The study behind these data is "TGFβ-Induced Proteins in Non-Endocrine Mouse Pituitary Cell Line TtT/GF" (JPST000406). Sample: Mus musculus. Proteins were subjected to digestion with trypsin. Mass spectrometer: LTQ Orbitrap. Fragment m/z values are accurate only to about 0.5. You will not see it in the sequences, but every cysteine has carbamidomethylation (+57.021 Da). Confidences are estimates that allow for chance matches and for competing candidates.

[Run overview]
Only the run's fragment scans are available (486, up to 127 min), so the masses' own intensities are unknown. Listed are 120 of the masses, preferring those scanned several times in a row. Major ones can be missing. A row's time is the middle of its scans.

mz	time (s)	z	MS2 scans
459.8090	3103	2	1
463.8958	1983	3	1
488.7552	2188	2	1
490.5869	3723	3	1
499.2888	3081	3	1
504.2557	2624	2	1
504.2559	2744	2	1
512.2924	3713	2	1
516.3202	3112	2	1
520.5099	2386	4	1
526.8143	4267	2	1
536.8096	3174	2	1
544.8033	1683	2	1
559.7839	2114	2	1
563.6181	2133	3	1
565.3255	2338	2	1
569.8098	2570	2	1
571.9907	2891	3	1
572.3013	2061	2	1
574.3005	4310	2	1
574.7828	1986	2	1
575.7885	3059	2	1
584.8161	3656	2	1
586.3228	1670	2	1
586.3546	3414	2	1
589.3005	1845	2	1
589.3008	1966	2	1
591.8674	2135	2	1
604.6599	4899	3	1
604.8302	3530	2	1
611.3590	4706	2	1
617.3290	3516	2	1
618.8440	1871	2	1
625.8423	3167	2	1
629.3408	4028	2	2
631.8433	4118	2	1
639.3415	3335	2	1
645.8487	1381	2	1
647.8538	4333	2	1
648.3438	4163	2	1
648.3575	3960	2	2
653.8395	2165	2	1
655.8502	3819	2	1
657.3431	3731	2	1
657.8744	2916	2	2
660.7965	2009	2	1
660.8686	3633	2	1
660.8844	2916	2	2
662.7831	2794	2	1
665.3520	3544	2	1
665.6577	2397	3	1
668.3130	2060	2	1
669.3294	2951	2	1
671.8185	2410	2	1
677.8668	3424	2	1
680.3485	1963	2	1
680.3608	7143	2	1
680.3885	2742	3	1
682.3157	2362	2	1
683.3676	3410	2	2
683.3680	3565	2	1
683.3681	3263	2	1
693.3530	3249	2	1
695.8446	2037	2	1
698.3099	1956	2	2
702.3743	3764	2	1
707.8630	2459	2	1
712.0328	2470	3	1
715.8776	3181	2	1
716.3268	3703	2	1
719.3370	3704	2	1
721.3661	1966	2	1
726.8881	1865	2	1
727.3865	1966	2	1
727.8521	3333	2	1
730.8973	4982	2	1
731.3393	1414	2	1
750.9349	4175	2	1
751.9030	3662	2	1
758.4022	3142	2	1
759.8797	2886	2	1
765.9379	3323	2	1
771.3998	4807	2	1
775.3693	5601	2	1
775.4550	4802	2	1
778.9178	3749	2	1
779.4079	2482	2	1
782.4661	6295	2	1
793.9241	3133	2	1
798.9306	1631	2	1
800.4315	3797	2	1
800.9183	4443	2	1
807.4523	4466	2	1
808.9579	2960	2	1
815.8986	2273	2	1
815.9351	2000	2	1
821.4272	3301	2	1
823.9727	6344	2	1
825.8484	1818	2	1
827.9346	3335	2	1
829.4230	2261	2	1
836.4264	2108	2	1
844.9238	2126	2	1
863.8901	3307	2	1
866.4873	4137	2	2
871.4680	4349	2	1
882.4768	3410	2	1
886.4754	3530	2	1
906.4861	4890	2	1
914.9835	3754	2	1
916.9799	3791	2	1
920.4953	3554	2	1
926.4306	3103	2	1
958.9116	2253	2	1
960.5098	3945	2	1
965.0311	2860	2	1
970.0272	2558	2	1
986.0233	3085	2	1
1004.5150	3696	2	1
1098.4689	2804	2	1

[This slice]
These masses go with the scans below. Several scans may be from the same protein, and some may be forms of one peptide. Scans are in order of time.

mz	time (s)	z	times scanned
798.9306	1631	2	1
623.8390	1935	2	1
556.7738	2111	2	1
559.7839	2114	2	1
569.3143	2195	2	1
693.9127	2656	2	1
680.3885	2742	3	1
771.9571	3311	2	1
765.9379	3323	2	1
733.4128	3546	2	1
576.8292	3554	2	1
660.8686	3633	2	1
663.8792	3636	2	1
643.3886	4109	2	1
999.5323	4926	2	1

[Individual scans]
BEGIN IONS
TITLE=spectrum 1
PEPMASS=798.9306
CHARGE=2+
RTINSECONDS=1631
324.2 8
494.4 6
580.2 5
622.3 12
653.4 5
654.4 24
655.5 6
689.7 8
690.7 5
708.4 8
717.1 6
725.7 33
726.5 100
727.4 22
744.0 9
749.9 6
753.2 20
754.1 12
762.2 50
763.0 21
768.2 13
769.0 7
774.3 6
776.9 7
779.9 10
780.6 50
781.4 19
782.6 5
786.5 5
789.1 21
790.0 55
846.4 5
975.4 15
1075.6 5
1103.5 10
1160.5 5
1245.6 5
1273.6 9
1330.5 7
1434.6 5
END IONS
Assigned peaks: 324.2 = y(4)+, 494.4 = y(6)+, 622.3 = y(8)+, 1434.6 = y(18)+, 846.4 = b(10)+, 975.4 = b(11)+, 1103.5 = b(13)+, 1160.5 = b(14)+, 1273.6 = b(15)+, 1330.5 = b(16)+, 1075.6 = a(13)+, 1245.6 = a(15)+, 790.0 = precursor-H2O++
Candidate: R(+6.02)PITGGSGGGEGAGLGGGK(+6.02)
P(correct): 0.90
Close rivals: none close
From: Four and a half LIM domains protein 3 (Fhl3, Q9R059)

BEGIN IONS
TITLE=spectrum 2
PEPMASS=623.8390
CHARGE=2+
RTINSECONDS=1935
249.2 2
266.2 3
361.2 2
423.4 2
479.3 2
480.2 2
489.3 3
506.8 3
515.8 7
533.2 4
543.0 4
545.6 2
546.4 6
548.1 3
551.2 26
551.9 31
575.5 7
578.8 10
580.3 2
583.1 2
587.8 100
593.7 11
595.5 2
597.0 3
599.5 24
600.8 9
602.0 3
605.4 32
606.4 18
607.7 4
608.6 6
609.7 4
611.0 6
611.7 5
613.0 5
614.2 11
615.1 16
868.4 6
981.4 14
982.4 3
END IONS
Assigned peaks: 423.4 = y(4)+, 868.4 = y(8)+, 981.4 = y(9)+, 266.2 = b(2)+, 249.2 = b(2)-NH3+, 361.2 = b(3)-H2O+, 580.3 = b(5)-NH3+, 615.1 = precursor-H2O++, 982.4 = y(9)+ M+1
Candidate: HQISMQVAQAK(+6.02)
P(correct): 0.75
Close rivals: none close
From: 1-acyl-sn-glycerol-3-phosphate acyltransferase delta (Agpat4, Q8K4X7), if the peptide is right

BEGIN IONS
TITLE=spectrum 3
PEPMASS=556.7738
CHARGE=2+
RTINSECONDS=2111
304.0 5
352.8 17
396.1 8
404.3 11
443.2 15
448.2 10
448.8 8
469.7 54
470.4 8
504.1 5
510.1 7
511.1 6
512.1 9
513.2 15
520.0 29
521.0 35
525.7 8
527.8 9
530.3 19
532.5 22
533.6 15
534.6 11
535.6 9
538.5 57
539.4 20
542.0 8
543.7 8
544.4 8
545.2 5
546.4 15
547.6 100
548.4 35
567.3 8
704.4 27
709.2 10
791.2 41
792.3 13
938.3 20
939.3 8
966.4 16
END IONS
Assigned peaks: 404.3 = y(4)+, 567.3 = y(5)+, 704.4 = y(6)+, 352.8 = y(6)++, 791.2 = y(7)+, 396.1 = y(7)++, 938.3 = y(8)+, 469.7 = y(8)++, 513.2 = y(9)++, 546.4 = b(5)+, 709.2 = b(6)+, 966.4 = b(9)+, 504.1 = y(9)-H2O++, 304.0 = b(3)-H2O+, 547.6 = precursor-H2O++, 792.3 = y(7)+ M+1, 939.3 = y(8)+ M+1
Candidate: SSFSHYSGLK
P(correct): 0.99
Close rivals: none close
From: SERPINE1 mRNA-binding protein 1 (Serbp1, Q9CY58)

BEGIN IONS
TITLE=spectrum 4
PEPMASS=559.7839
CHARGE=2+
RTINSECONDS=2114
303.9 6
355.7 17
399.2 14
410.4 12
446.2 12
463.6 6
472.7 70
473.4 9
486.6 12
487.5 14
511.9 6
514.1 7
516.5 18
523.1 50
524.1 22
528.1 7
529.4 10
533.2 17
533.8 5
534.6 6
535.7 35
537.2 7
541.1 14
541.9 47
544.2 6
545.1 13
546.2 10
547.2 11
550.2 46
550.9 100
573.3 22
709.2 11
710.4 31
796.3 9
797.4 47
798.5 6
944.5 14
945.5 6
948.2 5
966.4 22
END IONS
Relative to scan 3, this peptide measures about 6.02 Da heavier. Shared peaks include that scan's b(5)+, b(6)+ and b(9)+. Moved by the same mass, divided by the ion's charge: that scan's y(4)+ to 410.4, y(5)+ to 573.3, y(6)+ to 710.4, y(6)++ to 355.7, y(7)+ to 797.4.
Assigned peaks: 410.4 = y(4)+, 573.3 = y(5)+, 710.4 = y(6)+, 355.7 = y(6)++, 797.4 = y(7)+, 944.5 = y(8)+, 472.7 = y(8)++, 516.5 = y(9)++, 546.2 = b(5)+, 709.2 = b(6)+, 796.3 = b(7)+, 966.4 = b(9)+, 528.1 = b(5)-H2O+, 399.2 = y(7)++ or b(7)++, 550.9 = precursor-H2O++, 798.5 = y(7)+ M+1, 945.5 = y(8)+ M+1
Candidate: SSFSHYSGLK(+6.02)
P(correct): 0.99
Close rivals: none close
From: SERPINE1 mRNA-binding protein 1 (Serbp1, Q9CY58)

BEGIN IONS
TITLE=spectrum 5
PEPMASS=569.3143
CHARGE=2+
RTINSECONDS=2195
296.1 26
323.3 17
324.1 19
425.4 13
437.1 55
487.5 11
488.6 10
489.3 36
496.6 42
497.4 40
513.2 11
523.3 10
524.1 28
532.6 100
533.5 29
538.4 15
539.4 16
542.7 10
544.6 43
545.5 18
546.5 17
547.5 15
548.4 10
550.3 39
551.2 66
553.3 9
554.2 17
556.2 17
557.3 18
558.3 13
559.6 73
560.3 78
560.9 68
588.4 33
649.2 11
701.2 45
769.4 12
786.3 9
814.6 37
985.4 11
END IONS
Assigned peaks: 489.3 = y(4)+, 588.4 = y(5)+, 814.6 = y(7)+, 324.1 = b(2)+, 437.1 = b(3)+, 550.3 = b(4)+, 786.3 = b(6)+, 985.4 = b(8)+, 296.1 = a(2)+, 560.3 = precursor-H2O++
Candidate: CYLLVHQAK(+6.02)
P(correct): 0.99
Close rivals: none close
From: RNA cytosine C(5)-methyltransferase NSUN2 (Nsun2, Q1HFZ0)

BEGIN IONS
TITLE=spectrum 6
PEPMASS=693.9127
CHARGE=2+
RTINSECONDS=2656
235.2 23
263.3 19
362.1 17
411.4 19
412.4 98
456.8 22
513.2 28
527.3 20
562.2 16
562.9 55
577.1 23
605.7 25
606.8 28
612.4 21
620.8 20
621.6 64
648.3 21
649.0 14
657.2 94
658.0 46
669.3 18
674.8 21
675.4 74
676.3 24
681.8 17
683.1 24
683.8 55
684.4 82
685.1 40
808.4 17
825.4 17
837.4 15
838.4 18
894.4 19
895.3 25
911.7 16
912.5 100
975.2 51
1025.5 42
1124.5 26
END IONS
Assigned peaks: 412.4 = y(3)+, 527.3 = y(4)+, 825.4 = y(7)+, 912.5 = y(8)+, 456.8 = y(8)++, 1025.5 = y(9)+, 513.2 = y(9)++, 1124.5 = y(10)+, 562.9 = y(10)++, 612.4 = y(11)++, 263.3 = b(2)+, 362.1 = b(3)+, 562.2 = b(5)+, 975.2 = b(9)+, 808.4 = y(7)-NH3+, 894.4 = y(8)-H2O+, 235.2 = a(2)+, 685.1 = precursor-H2O++
Candidate: YVVISQGLDK(+6.02)PR(+6.02)
P(correct): 0.99
Close rivals: none close
From: Prolow-density lipoprotein receptor-related protein 1 (Lrp1, Q91ZX7)

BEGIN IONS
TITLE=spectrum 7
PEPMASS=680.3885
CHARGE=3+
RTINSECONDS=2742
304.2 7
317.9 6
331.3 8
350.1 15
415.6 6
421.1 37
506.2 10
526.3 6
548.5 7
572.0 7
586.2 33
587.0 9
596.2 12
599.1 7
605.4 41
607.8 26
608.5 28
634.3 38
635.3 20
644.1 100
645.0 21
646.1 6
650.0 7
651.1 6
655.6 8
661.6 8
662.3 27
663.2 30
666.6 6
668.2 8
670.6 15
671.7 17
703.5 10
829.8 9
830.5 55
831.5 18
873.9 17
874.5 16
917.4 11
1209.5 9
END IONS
Assigned peaks: 634.3 = y(6)+, 317.9 = y(6)++, 830.5 = y(8)+, 415.6 = y(8)++, 644.1 = y(13)++, 873.9 = y(17)++, 655.6 = b(6)+, 1209.5 = b(12)+, 605.4 = b(12)++, 703.5 = b(14)++, 596.2 = b(12)-H2O++, 635.3 = y(6)+ M+1, 831.5 = y(8)+ M+1
Candidate: ASK(+6.02)PMK(+6.02)PAASDLPVPAEGVR(+6.02)
P(correct): 0.90
Close rivals: none close
From: Caldesmon 1 (Cald1, E9QA15)

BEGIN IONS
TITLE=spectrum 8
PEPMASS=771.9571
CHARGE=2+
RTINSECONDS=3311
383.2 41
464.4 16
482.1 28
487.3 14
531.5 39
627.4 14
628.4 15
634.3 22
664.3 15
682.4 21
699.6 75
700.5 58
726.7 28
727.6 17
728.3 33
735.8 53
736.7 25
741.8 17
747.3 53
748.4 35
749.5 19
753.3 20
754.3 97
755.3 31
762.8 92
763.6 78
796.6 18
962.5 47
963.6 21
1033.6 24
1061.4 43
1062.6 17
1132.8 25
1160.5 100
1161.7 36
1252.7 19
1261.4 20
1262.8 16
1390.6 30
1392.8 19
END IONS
Assigned peaks: 383.2 = y(3)+, 482.1 = y(4)+, 1252.7 = y(11)+, 487.3 = b(4)+, 634.3 = b(5)+, 747.3 = b(6)+, 962.5 = b(8)+, 1061.4 = b(9)+, 531.5 = b(9)++, 1160.5 = b(10)+, 1261.4 = b(11)+, 1390.6 = b(12)+, 1033.6 = a(9)+, 762.8 = precursor-H2O++, 963.6 = b(8)+ M+1, 1062.6 = b(9)+ M+1
Candidate: R(+6.02)QPVFISQVVTEK(+6.02)
P(correct): 0.99
Close rivals: none close
From: Protein transport protein Sec31A (Sec31a, Q3UPL0)

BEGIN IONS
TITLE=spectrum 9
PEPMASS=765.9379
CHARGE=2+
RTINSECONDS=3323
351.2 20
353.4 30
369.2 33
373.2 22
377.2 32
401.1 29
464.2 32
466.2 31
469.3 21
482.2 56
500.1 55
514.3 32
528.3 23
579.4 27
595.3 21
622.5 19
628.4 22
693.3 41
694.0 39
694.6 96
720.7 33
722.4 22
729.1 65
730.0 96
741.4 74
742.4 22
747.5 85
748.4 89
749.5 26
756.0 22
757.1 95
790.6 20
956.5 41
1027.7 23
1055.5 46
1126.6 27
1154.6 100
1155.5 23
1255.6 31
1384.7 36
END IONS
Assigned peaks: 377.2 = y(3)+, 790.6 = y(7)+, 628.4 = b(5)+, 741.4 = b(6)+, 956.5 = b(8)+, 1055.5 = b(9)+, 528.3 = b(9)++, 1154.6 = b(10)+, 1255.6 = b(11)+, 1384.7 = b(12)+, 464.2 = b(4)-NH3+, 1126.6 = a(10)+, 757.1 = precursor-H2O++, 742.4 = b(6)+ M+1, 1155.5 = b(10)+ M+1
Candidate: RQPVFISQVVTEK
P(correct): 0.99
Close rivals: none close
From: Protein transport protein Sec31A (Sec31a, Q3UPL0)

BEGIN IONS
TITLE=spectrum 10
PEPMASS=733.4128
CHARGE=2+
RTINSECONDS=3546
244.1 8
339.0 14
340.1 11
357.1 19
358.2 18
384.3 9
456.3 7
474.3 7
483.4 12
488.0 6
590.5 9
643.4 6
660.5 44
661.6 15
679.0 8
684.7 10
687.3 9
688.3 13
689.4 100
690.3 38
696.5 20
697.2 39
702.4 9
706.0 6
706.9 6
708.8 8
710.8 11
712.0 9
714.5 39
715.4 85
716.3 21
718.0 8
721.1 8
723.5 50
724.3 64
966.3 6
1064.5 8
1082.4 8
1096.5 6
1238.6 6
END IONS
Assigned peaks: no ion series assigned
Candidate: no peptide assigned

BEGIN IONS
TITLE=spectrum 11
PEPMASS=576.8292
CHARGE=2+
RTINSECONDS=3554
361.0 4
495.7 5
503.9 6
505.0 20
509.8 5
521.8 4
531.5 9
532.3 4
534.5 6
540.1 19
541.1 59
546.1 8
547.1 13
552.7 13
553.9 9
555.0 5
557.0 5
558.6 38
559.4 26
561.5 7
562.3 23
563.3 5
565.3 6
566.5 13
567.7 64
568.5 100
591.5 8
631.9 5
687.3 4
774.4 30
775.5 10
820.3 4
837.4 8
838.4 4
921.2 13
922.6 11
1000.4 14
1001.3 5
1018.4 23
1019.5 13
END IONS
Assigned peaks: 562.3 = y(4)+, 774.4 = y(6)+, 921.2 = y(7)+, 1018.4 = y(8)+, 509.8 = y(8)++, 837.4 = b(7)+, 1000.4 = b(8)+, 361.0 = b(3)-H2O+, 820.3 = b(7)-NH3+, 567.7 = precursor-H2O++, 775.5 = y(6)+ M+1, 838.4 = b(7)+ M+1, 1001.3 = b(8)+ M+1, 1019.5 = y(8)+ M+1
Candidate: K(+6.02)PFPDFVYK(+6.02)
P(correct): 0.99
Close rivals: none close
From: Dihydropyrimidinase-related protein 2 (Dpysl2, O08553)

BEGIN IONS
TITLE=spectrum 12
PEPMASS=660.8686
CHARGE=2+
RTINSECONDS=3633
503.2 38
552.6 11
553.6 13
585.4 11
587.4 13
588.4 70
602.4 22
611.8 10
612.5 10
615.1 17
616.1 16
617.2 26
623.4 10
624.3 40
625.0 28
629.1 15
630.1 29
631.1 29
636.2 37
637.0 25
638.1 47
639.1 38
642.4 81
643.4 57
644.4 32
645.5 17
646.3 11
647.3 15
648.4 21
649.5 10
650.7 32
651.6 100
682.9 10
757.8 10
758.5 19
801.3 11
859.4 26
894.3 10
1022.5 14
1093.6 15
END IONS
Assigned peaks: 503.2 = y(4)+, 602.4 = y(5)+, 758.5 = y(7)+, 859.4 = y(8)+, 1022.5 = y(9)+, 1093.6 = y(10)+, 585.4 = y(5)-NH3+, 651.6 = precursor-H2O++
Candidate: LNAYTGVVSLQR
P(correct): 0.99
Close rivals: none close
From: Fibulin-2 (Fbln2, P37889)

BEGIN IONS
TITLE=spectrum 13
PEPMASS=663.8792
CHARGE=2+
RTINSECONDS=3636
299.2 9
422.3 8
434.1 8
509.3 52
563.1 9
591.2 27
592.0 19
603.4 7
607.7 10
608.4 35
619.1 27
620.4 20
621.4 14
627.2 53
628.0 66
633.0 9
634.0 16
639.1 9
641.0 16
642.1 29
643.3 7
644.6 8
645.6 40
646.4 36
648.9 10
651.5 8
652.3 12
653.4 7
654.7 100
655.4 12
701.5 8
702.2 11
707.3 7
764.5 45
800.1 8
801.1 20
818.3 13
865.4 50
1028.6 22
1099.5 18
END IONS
Against scan 12, the neutral mass is about 6.02 Da heavier. Shifted by that mass: scan 12's y(4)+ to 509.3, y(5)+ to 608.4, y(7)+ to 764.5, y(8)+ to 865.4, y(9)+ to 1028.6.
Assigned peaks: 422.3 = y(3)+, 509.3 = y(4)+, 608.4 = y(5)+, 707.3 = y(6)+, 764.5 = y(7)+, 865.4 = y(8)+, 1028.6 = y(9)+, 1099.5 = y(10)+, 607.7 = y(11)++, 299.2 = b(3)+, 563.1 = b(5)+, 620.4 = b(6)+, 818.3 = b(8)+, 603.4 = b(6)-NH3+, 701.5 = b(7)-H2O+, 702.2 = b(7)-NH3+, 434.1 = a(4)+, 654.7 = precursor-H2O++
Candidate: LNAYTGVVSLQR(+6.02)
P(correct): 0.99
Close rivals: none close
From: Fibulin-2 (Fbln2, P37889)

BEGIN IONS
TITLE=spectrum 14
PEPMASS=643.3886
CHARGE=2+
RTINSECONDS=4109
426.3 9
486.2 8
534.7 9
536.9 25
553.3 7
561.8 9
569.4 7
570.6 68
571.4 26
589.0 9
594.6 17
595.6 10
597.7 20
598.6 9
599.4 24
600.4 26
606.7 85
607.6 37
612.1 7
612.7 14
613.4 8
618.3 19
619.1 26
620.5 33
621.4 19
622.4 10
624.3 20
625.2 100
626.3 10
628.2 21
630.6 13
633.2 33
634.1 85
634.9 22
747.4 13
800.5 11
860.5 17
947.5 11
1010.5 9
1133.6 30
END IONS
Assigned peaks: 426.3 = y(4)+, 800.5 = y(7)+, 1010.5 = y(9)+, 486.2 = b(4)+, 600.4 = b(5)+, 747.4 = b(6)+, 860.5 = b(7)+, 947.5 = b(8)+, 1133.6 = b(10)+, 553.3 = y(10)-H2O++, 634.1 = precursor-H2O++
Candidate: R(+6.02)LPLNFLSGEK(+6.02)
P(correct): 0.99
Close rivals: none close
From: N-alpha-acetyltransferase 15, NatA auxiliary subunit (Naa15, Q80UM3)

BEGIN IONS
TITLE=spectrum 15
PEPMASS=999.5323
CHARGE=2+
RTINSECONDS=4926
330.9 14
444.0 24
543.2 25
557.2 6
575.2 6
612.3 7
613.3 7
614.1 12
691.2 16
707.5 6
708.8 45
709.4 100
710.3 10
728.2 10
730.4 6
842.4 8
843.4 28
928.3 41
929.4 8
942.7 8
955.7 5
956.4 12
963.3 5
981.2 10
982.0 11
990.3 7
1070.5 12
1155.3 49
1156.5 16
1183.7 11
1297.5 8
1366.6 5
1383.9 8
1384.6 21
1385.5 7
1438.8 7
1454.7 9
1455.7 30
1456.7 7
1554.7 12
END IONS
Assigned peaks: no ion series assigned
Candidate: unknown

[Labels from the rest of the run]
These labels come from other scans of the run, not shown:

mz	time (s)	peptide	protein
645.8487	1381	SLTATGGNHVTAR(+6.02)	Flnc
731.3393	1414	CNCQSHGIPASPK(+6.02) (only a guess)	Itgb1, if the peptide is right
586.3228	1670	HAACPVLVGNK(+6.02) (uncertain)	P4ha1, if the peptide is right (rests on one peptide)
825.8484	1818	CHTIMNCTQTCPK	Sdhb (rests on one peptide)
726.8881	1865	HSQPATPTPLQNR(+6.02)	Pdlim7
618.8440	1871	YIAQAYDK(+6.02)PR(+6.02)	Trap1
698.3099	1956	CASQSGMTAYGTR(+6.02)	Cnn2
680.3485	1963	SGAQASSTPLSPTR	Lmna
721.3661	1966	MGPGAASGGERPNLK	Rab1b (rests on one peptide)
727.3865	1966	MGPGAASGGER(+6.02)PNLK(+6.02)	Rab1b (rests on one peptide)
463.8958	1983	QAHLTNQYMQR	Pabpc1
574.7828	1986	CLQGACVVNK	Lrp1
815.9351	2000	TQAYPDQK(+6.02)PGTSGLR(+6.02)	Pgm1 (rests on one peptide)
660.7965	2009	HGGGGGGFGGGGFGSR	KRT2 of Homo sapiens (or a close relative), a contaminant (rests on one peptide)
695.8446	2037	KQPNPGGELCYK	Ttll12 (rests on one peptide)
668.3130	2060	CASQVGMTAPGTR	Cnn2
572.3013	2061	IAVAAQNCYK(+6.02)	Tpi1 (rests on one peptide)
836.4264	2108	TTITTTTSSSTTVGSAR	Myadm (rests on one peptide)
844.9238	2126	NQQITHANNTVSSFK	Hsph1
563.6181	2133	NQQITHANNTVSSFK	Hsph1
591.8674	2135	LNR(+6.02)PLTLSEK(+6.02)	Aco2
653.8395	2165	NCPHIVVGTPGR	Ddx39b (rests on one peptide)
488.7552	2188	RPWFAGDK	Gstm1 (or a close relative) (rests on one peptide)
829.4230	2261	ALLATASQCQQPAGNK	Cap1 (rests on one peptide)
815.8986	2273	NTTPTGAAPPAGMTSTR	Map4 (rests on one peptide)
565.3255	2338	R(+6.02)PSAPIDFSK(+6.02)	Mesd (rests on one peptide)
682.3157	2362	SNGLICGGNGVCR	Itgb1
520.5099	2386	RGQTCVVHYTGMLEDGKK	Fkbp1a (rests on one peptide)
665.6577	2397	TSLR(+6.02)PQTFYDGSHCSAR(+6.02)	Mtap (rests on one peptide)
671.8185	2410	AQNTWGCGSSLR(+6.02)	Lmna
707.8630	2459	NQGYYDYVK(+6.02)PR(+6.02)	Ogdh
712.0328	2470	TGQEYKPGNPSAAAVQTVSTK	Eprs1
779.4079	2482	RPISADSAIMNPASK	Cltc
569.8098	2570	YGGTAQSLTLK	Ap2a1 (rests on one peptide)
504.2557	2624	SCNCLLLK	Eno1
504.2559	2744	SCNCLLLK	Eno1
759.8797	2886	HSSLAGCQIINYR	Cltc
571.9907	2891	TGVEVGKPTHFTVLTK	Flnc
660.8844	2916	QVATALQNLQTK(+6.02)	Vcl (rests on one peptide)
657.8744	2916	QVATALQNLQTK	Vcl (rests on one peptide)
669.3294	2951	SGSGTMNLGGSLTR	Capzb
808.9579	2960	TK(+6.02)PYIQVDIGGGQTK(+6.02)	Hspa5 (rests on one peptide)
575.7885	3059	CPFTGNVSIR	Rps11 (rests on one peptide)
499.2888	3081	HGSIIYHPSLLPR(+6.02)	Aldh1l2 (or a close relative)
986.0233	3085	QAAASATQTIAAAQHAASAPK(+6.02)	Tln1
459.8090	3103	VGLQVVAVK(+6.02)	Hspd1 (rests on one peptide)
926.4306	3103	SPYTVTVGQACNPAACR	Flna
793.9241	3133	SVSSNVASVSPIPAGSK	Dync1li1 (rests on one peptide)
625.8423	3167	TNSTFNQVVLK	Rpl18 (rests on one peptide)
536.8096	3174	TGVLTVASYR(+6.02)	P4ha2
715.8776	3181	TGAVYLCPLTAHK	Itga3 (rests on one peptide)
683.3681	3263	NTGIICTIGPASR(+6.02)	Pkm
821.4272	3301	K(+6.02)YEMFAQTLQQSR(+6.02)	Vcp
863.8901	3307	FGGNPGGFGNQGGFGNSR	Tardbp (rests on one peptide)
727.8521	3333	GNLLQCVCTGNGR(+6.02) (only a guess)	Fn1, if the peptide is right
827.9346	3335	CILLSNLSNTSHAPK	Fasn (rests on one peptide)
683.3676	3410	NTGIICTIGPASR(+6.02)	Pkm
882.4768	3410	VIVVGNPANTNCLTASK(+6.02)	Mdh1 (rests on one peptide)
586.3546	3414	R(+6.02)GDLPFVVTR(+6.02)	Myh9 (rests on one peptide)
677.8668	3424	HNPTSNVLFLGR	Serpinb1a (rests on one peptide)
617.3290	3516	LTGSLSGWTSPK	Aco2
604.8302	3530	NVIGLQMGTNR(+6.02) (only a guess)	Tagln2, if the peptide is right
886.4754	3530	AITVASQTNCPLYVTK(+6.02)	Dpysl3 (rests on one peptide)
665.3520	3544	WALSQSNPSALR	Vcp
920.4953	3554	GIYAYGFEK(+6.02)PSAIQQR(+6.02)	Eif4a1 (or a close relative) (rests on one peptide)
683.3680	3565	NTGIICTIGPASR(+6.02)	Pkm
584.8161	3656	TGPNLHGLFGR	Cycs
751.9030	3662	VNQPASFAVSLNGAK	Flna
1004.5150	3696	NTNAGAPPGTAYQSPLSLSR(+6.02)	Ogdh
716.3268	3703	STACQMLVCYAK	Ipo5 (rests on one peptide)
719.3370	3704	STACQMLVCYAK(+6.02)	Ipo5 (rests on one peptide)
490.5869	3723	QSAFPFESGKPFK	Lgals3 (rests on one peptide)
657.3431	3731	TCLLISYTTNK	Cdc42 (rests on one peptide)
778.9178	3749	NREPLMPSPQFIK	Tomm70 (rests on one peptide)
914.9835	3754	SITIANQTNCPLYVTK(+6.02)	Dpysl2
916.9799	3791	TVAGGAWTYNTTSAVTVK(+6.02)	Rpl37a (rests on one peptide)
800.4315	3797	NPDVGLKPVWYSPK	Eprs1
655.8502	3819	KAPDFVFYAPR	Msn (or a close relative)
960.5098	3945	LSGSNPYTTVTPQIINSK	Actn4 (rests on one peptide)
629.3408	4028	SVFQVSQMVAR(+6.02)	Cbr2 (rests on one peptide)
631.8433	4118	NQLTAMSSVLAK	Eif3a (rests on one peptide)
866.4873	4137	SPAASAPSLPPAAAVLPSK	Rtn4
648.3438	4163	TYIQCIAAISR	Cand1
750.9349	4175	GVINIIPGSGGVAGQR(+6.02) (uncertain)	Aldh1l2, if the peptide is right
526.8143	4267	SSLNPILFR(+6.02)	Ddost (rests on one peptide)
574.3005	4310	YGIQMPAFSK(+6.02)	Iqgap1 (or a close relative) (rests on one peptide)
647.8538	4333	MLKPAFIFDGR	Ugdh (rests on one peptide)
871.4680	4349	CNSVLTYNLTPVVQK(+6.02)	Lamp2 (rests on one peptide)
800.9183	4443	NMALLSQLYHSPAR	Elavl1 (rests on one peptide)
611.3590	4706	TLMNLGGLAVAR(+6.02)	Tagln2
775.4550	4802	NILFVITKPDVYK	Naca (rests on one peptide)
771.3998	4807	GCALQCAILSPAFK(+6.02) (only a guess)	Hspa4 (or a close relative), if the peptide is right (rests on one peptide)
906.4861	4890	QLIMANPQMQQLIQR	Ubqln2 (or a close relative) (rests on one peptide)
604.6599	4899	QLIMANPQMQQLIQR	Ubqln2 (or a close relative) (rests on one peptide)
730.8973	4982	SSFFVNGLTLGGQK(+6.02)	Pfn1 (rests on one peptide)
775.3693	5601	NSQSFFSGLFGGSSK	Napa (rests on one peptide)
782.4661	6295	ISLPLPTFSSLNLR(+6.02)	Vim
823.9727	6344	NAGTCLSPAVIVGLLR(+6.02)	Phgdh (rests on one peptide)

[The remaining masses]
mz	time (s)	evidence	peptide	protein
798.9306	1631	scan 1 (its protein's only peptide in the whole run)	R(+6.02)PITGGSGGGEGAGLGGGK(+6.02)	Fhl3 (rests on one peptide)
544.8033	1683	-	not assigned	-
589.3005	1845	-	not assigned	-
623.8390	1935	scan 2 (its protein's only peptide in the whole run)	HQISMQVAQAK(+6.02) (uncertain)	Agpat4, if the peptide is right (rests on one peptide)
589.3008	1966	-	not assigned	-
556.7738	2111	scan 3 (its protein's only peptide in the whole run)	SSFSHYSGLK	Serbp1 (rests on one peptide)
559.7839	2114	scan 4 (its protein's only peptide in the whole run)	SSFSHYSGLK(+6.02)	Serbp1 (rests on one peptide)
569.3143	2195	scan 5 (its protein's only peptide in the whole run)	CYLLVHQAK(+6.02)	Nsun2 (rests on one peptide)
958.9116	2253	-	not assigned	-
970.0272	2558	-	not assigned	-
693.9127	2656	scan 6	YVVISQGLDK(+6.02)PR(+6.02)	Lrp1
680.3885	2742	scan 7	ASK(+6.02)PMK(+6.02)PAASDLPVPAEGVR(+6.02)	Cald1
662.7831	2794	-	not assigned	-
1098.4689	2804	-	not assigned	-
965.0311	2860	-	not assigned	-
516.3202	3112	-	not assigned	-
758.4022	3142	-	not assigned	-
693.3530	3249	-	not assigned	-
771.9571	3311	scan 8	R(+6.02)QPVFISQVVTEK(+6.02)	Sec31a
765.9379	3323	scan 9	RQPVFISQVVTEK	Sec31a
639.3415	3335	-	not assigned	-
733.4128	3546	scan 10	not assigned	-
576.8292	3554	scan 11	K(+6.02)PFPDFVYK(+6.02)	Dpysl2
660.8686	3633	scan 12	LNAYTGVVSLQR	Fbln2
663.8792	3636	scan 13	LNAYTGVVSLQR(+6.02)	Fbln2
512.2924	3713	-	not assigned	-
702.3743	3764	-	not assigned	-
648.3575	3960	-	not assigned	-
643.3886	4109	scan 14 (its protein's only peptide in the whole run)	R(+6.02)LPLNFLSGEK(+6.02)	Naa15 (rests on one peptide)
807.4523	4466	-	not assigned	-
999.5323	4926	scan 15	not assigned	-
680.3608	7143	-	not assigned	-